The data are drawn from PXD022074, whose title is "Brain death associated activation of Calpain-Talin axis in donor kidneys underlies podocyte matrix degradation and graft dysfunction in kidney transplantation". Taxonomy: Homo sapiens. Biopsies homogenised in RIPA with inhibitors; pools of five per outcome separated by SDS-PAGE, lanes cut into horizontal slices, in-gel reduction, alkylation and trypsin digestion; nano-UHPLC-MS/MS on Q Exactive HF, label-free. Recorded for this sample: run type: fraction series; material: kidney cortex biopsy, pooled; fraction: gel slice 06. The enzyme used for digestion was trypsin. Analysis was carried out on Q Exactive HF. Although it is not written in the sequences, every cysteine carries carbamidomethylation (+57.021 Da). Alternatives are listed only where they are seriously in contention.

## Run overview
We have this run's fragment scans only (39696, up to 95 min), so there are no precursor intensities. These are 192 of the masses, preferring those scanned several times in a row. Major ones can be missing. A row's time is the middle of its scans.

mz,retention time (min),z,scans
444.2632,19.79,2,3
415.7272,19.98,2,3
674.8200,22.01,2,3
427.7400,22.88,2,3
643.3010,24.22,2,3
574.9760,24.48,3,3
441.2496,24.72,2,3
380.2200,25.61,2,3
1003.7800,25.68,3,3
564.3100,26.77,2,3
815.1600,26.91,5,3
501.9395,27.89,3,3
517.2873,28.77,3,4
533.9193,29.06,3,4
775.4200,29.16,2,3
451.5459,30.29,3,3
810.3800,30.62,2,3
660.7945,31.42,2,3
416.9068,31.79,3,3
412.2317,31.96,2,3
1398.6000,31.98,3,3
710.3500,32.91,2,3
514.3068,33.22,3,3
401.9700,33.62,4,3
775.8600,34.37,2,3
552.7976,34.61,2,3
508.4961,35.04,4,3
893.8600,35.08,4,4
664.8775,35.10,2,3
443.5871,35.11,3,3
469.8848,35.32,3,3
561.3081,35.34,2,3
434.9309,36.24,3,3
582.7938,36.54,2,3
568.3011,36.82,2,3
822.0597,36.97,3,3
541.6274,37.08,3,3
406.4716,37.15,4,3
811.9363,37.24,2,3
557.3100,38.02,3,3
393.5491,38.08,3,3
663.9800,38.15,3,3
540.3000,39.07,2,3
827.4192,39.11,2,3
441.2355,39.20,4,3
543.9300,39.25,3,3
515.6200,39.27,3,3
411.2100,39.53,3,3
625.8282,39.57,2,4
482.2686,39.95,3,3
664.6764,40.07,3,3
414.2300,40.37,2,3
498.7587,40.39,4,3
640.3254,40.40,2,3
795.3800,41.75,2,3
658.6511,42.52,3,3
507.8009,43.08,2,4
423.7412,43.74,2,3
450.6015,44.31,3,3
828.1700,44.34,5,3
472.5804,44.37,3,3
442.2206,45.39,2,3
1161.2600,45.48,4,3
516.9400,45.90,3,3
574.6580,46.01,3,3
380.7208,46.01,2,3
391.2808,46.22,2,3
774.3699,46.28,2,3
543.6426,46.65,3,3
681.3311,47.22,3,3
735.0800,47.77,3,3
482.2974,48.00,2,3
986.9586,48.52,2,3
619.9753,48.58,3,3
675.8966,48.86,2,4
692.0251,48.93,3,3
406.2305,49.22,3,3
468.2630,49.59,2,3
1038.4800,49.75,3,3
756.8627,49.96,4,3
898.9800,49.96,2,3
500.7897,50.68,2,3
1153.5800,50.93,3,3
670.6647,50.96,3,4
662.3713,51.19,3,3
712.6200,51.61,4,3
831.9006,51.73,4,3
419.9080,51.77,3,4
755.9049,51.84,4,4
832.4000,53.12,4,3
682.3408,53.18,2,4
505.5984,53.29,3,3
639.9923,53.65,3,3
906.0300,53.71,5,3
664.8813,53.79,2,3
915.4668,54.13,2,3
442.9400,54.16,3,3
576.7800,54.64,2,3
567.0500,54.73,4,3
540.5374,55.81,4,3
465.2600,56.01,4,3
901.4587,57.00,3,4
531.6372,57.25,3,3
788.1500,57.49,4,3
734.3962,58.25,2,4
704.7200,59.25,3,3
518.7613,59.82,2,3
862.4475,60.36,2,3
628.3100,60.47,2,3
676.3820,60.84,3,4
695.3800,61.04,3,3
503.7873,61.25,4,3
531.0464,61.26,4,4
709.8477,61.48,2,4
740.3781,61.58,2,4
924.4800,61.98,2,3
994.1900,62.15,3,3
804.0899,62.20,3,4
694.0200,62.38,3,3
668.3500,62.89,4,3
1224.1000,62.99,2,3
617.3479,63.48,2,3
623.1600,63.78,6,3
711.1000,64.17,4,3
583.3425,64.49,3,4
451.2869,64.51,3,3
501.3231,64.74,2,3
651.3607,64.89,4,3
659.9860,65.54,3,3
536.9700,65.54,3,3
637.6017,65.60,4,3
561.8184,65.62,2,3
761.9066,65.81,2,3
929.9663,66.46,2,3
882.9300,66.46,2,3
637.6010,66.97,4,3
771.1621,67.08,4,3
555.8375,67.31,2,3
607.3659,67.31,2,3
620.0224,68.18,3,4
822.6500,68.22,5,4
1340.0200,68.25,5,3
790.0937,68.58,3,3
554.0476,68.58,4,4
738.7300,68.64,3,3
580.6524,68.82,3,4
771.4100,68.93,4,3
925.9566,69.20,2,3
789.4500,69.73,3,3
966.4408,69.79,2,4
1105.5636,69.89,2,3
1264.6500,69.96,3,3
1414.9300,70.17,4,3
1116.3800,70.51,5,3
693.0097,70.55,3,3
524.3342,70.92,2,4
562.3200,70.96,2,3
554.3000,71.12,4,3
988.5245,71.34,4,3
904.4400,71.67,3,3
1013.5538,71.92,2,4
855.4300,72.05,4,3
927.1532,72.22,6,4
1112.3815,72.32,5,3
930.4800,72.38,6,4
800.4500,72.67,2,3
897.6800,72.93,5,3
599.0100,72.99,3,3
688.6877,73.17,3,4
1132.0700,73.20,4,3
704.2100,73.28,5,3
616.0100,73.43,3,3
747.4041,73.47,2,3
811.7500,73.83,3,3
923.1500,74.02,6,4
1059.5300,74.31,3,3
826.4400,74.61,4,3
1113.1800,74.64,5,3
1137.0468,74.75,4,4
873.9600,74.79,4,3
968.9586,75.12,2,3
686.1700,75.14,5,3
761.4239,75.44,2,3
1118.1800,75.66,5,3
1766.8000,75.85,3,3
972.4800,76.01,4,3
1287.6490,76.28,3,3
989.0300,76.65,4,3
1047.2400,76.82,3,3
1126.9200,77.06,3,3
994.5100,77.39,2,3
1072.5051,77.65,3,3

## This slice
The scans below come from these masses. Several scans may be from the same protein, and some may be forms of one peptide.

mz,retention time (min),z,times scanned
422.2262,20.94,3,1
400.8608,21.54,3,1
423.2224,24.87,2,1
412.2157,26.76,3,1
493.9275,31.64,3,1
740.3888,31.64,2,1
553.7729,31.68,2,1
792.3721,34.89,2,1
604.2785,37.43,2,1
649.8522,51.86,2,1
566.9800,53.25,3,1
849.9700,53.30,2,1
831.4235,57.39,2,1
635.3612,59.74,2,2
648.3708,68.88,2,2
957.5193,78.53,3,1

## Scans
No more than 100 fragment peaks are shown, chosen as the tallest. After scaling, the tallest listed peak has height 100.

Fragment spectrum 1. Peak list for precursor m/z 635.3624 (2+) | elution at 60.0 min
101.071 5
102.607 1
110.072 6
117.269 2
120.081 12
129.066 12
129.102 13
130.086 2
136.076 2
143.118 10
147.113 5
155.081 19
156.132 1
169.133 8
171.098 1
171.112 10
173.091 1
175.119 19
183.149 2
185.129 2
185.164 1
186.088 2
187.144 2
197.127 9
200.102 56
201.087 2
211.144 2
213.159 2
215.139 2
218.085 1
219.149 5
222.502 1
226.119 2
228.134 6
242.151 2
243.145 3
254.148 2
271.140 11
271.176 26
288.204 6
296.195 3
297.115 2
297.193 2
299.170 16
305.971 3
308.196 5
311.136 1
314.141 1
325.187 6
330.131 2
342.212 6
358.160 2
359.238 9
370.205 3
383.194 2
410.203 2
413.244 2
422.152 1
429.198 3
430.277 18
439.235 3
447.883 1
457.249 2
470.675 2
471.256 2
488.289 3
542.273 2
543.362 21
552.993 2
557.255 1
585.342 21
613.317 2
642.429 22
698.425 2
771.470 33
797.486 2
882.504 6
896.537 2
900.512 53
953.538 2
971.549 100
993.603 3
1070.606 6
Peak assignments: a2+ (101.071) | b2+ (129.066) | int. AV-CO (143.118) | int. AV (171.112) | int. AE-CO (173.091) | y1+ (175.119) | int. LA (185.129) | int. VL-CO (185.164) | b3+ (200.102) | int. AE (201.087) | int. VL (213.159) | int. GAV (228.134) | int. AVA (242.151) | y2-NH3+ (271.176) | y2+ (288.204) | b4+ (299.170) | int. AEE (330.131) | y3-NH3+ (342.212) | int. EEV (358.160) | y3+ (359.238) | b5+ (370.205) | y4-NH3+ (413.244) | int. VAEE (429.198) | y4+ (430.277) | y5+ (543.362) | y6+ (642.429) | y7+ (771.470) | y8-H2O+ (882.504) | y8+ (900.512) | y9-H2O+ (953.538) | y9+ (971.549) | y10+ (1070.606)
Peptide call: AGAVAEEVLAAIR (0.99)

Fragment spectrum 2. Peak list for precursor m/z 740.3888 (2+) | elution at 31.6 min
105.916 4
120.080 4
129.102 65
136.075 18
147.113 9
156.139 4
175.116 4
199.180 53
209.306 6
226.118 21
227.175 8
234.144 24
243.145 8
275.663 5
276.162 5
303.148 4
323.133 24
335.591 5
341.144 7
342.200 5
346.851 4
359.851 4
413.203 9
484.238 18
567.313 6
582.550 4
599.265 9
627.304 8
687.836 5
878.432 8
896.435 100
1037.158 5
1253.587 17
Peak assignments: y1-H2O+ (129.102) | immonium Y (136.075) | y1+ (147.113) | a2+ (199.180) | b2+ (227.175) | y2+ (234.144) | int. NK (243.145) | b3+ (342.200) | int. PSID (413.203) | y4+ (484.238) | b5-NH3+ (567.313) | y5+ (599.265) | y11++ (627.304) | y8-H2O+ (878.432) | y8+ (896.435) | y11+ (1253.587)
Peptide call: IIDNKPSIDSYSK (0.99)

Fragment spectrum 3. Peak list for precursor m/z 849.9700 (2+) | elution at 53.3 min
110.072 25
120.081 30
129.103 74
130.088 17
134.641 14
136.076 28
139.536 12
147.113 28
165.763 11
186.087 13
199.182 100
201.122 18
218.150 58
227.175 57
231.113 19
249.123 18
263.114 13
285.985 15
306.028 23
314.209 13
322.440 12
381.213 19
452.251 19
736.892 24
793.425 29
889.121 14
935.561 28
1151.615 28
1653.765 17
Peak assignments: immonium F (120.081) | y1-H2O+ (129.103) | y1-NH3+ (130.088) | immonium Y (136.076) | y1+ (147.113) | a2+ (199.182) | y2-NH3+ (201.122) | y2+ (218.150) | b2+ (227.175) | int. FT-H2O (231.113) | int. FT (249.123) | b3+ (314.209) | y3+ (381.213) | y4+ (452.251) | y13++ (736.892) | y14++ (793.425) | y8+ (935.561) | y10+ (1151.615)
Peptide call: ILSSFTDKELLAYAK (0.99)

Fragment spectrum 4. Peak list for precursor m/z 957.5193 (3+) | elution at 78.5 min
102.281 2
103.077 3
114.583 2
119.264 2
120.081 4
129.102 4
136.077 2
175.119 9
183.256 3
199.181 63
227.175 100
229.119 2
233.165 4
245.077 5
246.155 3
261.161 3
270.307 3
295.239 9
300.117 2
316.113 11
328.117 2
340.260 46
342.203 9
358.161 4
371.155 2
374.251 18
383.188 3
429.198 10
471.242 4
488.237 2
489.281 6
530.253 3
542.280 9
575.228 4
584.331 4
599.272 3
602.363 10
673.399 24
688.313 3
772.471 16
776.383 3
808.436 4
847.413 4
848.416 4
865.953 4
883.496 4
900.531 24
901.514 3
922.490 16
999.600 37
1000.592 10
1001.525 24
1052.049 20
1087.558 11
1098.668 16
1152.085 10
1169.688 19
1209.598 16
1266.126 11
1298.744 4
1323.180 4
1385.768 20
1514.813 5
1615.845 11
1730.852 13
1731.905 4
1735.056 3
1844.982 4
Peak assignments: y1+ (175.119) | a2+ (199.181) | b2+ (227.175) | int. LD (229.119) | int. DE (245.077) | y2+ (246.155) | int. DEA (316.113) | b3+ (340.260) | int. LLD (342.203) | int. LDE (358.161) | y3+ (374.251) | int. LDEA (429.198) | int. LLDE (471.242) | y4+ (489.281) | y5+ (602.363) | y6+ (673.399) | y7+ (772.471) | y15++ (808.436) | y16++ (865.953) | y8-NH3+ (883.496) | y8+ (900.531) | y17++ (922.490) | y9+ (999.600) | y19++ (1001.525) | y20++ (1052.049) | y21++ (1087.558) | y10+ (1098.668) | y22++ (1152.085) | y11+ (1169.688) | y23++ (1209.598) | y24++ (1266.126) | y12+ (1298.744) | y13+ (1385.768) | y14+ (1514.813) | y15+ (1615.845)
Peptide call: ILLLDEATSALDTESEAVVQVALDKAR (0.99)

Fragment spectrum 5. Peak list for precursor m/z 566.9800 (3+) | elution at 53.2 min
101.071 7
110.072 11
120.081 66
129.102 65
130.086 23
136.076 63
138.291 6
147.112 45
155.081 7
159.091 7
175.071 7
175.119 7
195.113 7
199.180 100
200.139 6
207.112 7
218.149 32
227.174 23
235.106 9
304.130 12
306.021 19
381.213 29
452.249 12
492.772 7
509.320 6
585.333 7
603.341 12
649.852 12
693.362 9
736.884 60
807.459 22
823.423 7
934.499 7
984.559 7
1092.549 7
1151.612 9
Same neutral mass as scan 3, at another charge and at about the same time. The peaks in common include that scan's b2+, y1+, y2+, y3+, y4+ and y13++.
Peak assignments: immonium F (120.081) | y1-H2O+ (129.102) | y1-NH3+ (130.086) | immonium Y (136.076) | y1+ (147.112) | int. SS (175.071) | a2+ (199.180) | y2-H2O+ (200.139) | int. SF-CO (207.112) | y2+ (218.149) | b2+ (227.174) | int. SF (235.106) | y3+ (381.213) | y4+ (452.249) | y11++ (649.852) | y12++ (693.362) | y13++ (736.884) | y7+ (807.459)
Peptide call: ILSSFTDKELLAYAK (0.99)

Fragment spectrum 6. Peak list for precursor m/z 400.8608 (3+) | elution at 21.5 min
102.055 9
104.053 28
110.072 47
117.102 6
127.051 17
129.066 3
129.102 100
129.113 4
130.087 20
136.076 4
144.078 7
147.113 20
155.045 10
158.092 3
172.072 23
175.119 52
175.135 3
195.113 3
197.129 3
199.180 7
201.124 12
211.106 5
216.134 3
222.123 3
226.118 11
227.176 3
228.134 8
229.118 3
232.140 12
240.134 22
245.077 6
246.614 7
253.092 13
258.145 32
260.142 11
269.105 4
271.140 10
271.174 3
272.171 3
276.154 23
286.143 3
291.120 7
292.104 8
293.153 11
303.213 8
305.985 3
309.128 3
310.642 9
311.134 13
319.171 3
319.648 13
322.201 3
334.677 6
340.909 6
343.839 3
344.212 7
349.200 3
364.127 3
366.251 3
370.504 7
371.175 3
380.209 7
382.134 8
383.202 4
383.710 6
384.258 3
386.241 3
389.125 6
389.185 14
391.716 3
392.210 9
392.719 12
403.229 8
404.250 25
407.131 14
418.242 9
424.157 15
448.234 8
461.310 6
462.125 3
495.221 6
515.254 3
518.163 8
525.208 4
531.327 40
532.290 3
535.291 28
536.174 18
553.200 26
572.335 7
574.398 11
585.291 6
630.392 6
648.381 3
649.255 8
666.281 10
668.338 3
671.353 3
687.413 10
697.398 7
Peak assignments: immonium E (102.055) | immonium M (104.053) | immonium H (110.072) | y1-H2O+ (129.102) | y1-NH3+ (130.087) | a2+ (144.078) | y1+ (147.113) | b2-NH3+ (155.045) | b2+ (172.072) | y2-H2O+ (258.145) | y2+ (276.154) | b3-H2O+ (291.120) | b3-NH3+ (292.104) | b3+ (309.128) | y8+++ (343.839) | int. HDE-H2O (364.127) | int. MKE-H2O (371.175) | y6-H2O++ (380.209) | int. HDE (382.134) | y3-H2O+ (386.241) | int. MKE (389.185) | y3+ (404.250) | b4-NH3+ (407.131) | b4+ (424.157) | int. HDEL (495.221) | y8++ (515.254) | a5+ (525.208) | y4+ (535.291) | b5-NH3+ (536.174) | b5+ (553.200) | y5+ (648.381) | b6-NH3+ (649.255) | b6+ (666.281)
Peptide call: GNHDELMKEK (0.99)

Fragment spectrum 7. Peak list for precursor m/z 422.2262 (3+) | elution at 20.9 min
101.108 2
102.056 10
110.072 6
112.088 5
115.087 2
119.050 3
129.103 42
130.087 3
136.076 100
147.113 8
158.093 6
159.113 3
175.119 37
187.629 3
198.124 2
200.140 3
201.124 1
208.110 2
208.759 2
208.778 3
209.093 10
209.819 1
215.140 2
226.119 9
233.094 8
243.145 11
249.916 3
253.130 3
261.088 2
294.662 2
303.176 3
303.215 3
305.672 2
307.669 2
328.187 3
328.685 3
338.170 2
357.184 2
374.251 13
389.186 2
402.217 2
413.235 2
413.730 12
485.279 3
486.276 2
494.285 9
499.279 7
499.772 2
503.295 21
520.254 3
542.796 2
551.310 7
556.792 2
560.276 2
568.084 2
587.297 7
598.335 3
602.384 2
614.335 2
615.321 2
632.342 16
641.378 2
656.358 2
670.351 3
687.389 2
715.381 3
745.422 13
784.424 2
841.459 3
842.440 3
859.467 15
Peak assignments: immonium K (101.108) | immonium E (102.056) | immonium R-NH3 (112.088) | immonium Y (136.076) | y1-NH3+ (158.093) | y1+ (175.119) | y3++ (187.629) | int. AK (200.140) | y4-H2O++ (243.145) | b2-NH3+ (261.088) | y2+ (303.215) | y5-H2O++ (307.669) | y3+ (374.251) | b3-NH3+ (389.186) | y4-H2O+ (485.279) | y4-NH3+ (486.276) | y8++ (494.285) | y4+ (503.295) | b4+ (520.254) | y9-NH3++ (542.796) | y9++ (551.310) | y5-H2O+ (614.335) | b5-H2O+ (615.321) | y5+ (632.342) | y6+ (745.422) | y7-H2O+ (841.459) | y7-NH3+ (842.440) | y7+ (859.467)
Peptide call: YNKNLEEAKR (0.99)

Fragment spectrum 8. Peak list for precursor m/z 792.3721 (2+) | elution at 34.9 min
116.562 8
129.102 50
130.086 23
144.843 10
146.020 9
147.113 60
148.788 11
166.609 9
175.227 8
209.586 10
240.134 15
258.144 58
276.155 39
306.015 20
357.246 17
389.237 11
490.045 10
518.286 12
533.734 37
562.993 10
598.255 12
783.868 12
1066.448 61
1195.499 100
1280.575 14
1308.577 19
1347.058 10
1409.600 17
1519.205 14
Peak assignments: y1-H2O+ (129.102) | y1-NH3+ (130.086) | y1+ (147.113) | y2-H2O+ (258.144) | y2+ (276.155) | y3+ (389.237) | y4+ (518.286) | b9++ (533.734) | b10++ (598.255) | b9+ (1066.448) | b10+ (1195.499) | b11+ (1308.577)
Peptide call: YGRENVTMDEIEK (0.90)

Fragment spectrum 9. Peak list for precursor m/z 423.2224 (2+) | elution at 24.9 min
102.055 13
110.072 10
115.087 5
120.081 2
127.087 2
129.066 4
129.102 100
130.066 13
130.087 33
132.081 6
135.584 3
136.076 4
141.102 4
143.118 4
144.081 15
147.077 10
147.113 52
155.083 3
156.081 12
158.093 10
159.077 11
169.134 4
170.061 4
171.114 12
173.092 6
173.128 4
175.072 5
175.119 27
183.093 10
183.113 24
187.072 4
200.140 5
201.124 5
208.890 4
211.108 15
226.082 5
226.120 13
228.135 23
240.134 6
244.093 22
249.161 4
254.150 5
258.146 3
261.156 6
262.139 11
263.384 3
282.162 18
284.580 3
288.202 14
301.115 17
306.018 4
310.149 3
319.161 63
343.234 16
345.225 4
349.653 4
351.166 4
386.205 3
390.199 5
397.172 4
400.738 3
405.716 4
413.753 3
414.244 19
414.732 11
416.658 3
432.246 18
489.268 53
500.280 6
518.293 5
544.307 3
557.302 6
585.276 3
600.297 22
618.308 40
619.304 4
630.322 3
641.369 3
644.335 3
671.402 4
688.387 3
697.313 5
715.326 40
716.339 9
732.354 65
Peak assignments: immonium E (102.055) | y1-H2O+ (129.102) | y1-NH3+ (130.087) | int. GI-CO (143.118) | y1+ (147.113) | int. EG-CO (159.077) | int. GI (171.114) | int. EG (187.072) | a2+ (200.140) | b2-NH3+ (211.108) | int. NE-H2O (226.082) | b2+ (228.135) | int. NE (244.093) | y2+ (262.139) | int. NEG (301.115) | y3+ (319.161) | b4-NH3+ (397.172) | y4+ (432.246) | y5+ (489.268) | y6-H2O+ (600.297) | y6+ (618.308) | y7-NH3+ (715.326) | y7+ (732.354)
Peptide call: INEGIGDK (0.99)

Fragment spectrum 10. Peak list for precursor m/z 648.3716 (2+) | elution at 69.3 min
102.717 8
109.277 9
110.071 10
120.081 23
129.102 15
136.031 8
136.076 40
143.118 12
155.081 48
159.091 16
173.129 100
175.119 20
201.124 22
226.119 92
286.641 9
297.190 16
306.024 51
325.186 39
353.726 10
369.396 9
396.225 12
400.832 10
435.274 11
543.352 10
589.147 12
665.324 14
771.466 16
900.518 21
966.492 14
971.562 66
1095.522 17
Compared with scan 1, this peptide measures about 26.02 Da heavier. Recurring here: that scan's y1+, y7+, y8+ and y9+. Moved by the same mass: that scan's b2+ to 155.081, b3+ to 226.119, b4+ to 325.186, b5+ to 396.225.
Peak assignments: b2+ (155.081) | y1+ (175.119) | b3+ (226.119) | a4+ (297.190) | b4+ (325.186) | b5+ (396.225) | y7+ (771.466) | y8+ (900.518) | y9+ (971.562)
Peptide call: (+26)-AGAVAEEVLAAIR (0.85); or other (0.15)

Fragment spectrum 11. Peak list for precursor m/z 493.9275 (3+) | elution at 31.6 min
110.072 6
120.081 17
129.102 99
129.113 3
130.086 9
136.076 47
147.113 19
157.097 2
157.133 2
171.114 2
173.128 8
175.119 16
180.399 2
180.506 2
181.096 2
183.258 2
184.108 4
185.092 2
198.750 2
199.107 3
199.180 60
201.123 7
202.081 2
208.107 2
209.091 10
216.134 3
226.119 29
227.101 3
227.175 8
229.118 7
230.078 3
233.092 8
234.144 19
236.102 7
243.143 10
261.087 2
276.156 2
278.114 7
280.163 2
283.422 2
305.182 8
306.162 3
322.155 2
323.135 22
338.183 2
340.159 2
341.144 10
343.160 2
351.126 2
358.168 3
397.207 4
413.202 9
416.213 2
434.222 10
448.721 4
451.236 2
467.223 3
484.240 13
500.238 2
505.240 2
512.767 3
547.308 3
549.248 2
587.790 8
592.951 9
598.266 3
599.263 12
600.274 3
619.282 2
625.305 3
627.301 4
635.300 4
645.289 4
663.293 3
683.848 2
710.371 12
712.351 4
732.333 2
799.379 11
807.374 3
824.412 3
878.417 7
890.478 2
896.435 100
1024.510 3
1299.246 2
The same neutral mass as scan 2, in a different charge state and at about the same time. Shared peaks include that scan's b2+, y1+, y2+, y4+, y5+, y8+ and y11++.
Peak assignments: y1-H2O+ (129.102) | y1-NH3+ (130.086) | immonium Y (136.076) | y1+ (147.113) | int. PS-CO (157.097) | int. SI-CO (173.128) | int. PS (185.092) | y3++ (199.107) | a2+ (199.180) | int. SI (201.123) | int. DN-CO (202.081) | y2-H2O+ (216.134) | b2+ (227.175) | int. ID (229.118) | int. DN (230.078) | y2+ (234.144) | int. NK (243.143) | int. IDN (343.160) | int. DNK (358.168) | y3+ (397.207) | int. PSID (413.202) | y8++ (448.721) | y4+ (484.240) | y9++ (512.767) | y5+ (599.263) | y11++ (627.301) | int. PSIDSY (663.293) | y12++ (683.848) | y6+ (712.351) | y7+ (799.379) | y8-H2O+ (878.417) | y8+ (896.435)
Peptide call: IIDNKPSIDSYSK (0.99)

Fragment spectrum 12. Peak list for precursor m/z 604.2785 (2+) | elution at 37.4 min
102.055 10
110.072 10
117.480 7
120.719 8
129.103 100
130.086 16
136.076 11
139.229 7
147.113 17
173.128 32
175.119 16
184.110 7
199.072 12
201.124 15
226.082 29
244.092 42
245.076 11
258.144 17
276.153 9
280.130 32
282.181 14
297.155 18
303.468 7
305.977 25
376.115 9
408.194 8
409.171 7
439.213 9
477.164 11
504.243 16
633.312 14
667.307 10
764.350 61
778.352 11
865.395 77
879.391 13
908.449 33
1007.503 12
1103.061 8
Peak assignments: a1+ (102.055) | y1-H2O+ (129.103) | y1-NH3+ (130.086) | y1+ (147.113) | b2-H2O+ (226.082) | b2+ (244.092) | y2-H2O+ (258.144) | y2+ (276.153) | int. MDE (376.115) | int. TMDE (477.164) | y5+ (633.312) | y6+ (764.350) | y7+ (865.395)
Peptide call: ENVTMDEIEK (0.99)

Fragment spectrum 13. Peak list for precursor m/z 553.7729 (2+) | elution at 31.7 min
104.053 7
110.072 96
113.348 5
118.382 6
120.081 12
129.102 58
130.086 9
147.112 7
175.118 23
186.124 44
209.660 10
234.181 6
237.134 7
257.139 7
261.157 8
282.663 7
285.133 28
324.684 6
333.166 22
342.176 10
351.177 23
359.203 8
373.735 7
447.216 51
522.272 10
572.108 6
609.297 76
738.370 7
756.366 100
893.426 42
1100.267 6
Peak assignments: immonium H (110.072) | immonium F (120.081) | y1+ (175.118) | a2+ (186.124) | int. VH (237.134) | int. HF-CO (257.139) | int. HF (285.133) | b3-H2O+ (333.166) | y3-NH3+ (342.176) | b3+ (351.177) | y3+ (359.203) | y7++ (447.216) | y4+ (522.272) | y5+ (609.297) | y6+ (756.366) | y7+ (893.426)
Peptide call: NVHFSYPSR (0.99)

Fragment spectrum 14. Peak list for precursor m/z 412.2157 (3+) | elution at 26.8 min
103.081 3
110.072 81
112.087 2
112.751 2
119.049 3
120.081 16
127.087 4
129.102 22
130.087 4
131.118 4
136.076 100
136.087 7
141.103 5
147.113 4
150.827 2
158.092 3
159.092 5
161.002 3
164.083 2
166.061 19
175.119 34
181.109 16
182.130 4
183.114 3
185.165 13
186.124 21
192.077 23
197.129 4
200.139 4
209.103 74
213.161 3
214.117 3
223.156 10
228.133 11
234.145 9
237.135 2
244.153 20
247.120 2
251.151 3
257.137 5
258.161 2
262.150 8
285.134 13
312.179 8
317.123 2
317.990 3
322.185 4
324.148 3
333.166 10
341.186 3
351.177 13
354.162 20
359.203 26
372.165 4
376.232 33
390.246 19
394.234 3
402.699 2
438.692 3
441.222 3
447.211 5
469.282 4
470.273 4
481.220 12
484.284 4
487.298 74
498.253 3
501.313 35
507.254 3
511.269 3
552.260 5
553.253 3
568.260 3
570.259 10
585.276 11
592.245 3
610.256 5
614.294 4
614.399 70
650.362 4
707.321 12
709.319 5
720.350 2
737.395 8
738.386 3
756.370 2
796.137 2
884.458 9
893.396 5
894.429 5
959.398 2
Compared with scan 13, this peptide measures about 128.09 Da heavier. Recurring here: scan 13's b3+. Shifted by that mass, divided by the ion's charge: that scan's y3+ to 487.298 (y4+ here), y4+ to 650.362 (y5+ here), y5+ to 737.395 (y6+ here), y6+ to 884.458 (y7+ here), y7++ to 511.269 (y8++ here).
Peak assignments: immonium H (110.072) | immonium R-NH3 (112.087) | immonium F (120.081) | y1-H2O+ (129.102) | y1-NH3+ (130.087) | immonium Y (136.076) | y1+ (147.113) | a2+ (186.124) | b2+ (214.117) | int. VH (237.135) | y4++ (244.153) | int. HF (285.134) | b3-H2O+ (333.166) | b3+ (351.177) | int. HFS (372.165) | y3+ (390.246) | y4-NH3+ (470.273) | b4-NH3+ (481.220) | y4+ (487.298) | y8++ (511.269) | b5+ (585.276) | y5+ (650.362) | y6+ (737.395) | y7+ (884.458)
Peptide call: NVHFSYPSRK (0.99)

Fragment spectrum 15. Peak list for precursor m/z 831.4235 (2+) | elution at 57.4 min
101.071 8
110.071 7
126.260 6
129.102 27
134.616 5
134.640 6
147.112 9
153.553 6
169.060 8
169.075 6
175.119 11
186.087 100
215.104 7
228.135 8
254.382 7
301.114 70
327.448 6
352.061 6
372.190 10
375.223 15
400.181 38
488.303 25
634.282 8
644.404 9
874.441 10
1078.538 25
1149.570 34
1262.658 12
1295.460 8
Peak assignments: y1-H2O+ (129.102) | y1+ (147.112) | b2-NH3+ (169.060) | b2+ (186.087) | int. DV (215.104) | b3+ (301.114) | a4+ (372.190) | y3+ (375.223) | b4+ (400.181) | y4+ (488.303) | y6+ (644.404) | y8+ (874.441) | y10+ (1078.538) | y11+ (1149.570) | y12+ (1262.658)
Peptide call: NADVIAGFDDGVIVEK (0.99)

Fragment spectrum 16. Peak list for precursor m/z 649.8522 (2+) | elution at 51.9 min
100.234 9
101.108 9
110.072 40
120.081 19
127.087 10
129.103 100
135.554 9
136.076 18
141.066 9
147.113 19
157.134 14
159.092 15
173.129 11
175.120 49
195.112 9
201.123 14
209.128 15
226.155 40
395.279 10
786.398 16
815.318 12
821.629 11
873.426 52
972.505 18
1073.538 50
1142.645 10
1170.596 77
Peak assignments: a1+ (101.108) | immonium F (120.081) | int. TV-CO (173.129) | y1+ (175.120) | int. TV (201.123) | b2-NH3+ (209.128) | b2+ (226.155) | y6+ (786.398) | y7+ (873.426) | y8+ (972.505) | y9+ (1073.538) | y10+ (1170.596)
Peptide call: KPTVSVFSMFR (0.99)

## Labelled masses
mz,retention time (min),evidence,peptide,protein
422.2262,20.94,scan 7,YNKNLEEAKR,ABCB1
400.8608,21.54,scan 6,GNHDELMKEK,ABCB1
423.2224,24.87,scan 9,INEGIGDK,ABCB1
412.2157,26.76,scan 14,NVHFSYPSRK,ABCB1
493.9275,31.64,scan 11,IIDNKPSIDSYSK,ABCB1
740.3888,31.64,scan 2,IIDNKPSIDSYSK,ABCB1
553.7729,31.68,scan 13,NVHFSYPSR,ABCB1
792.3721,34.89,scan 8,YGRENVTMDEIEK,ABCB1
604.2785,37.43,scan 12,ENVTMDEIEK,ABCB1
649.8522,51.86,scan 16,KPTVSVFSMFR,ABCB1
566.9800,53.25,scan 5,ILSSFTDKELLAYAK,ABCB1
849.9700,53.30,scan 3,ILSSFTDKELLAYAK,ABCB1
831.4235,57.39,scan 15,NADVIAGFDDGVIVEK,ABCB1
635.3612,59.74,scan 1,AGAVAEEVLAAIR,ABCB1
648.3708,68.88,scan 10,(+26)-AGAVAEEVLAAIR,ABCB1
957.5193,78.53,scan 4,ILLLDEATSALDTESEAVVQVALDKAR,ABCB1

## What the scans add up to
- Scans 1, 2, 3, 4, 5, 6, 7, 8, 9, 10, 11, 12, 13, 14, 15 and 16: 13 peptides of ATP-dependent translocase ABCB1 (ABCB1, P08183). These scans cover residues 31-41, 182-189, 235-262, 277-286, 368-380, 396-405, 490-502, 551-577 and 594-619 of its 1280 residues.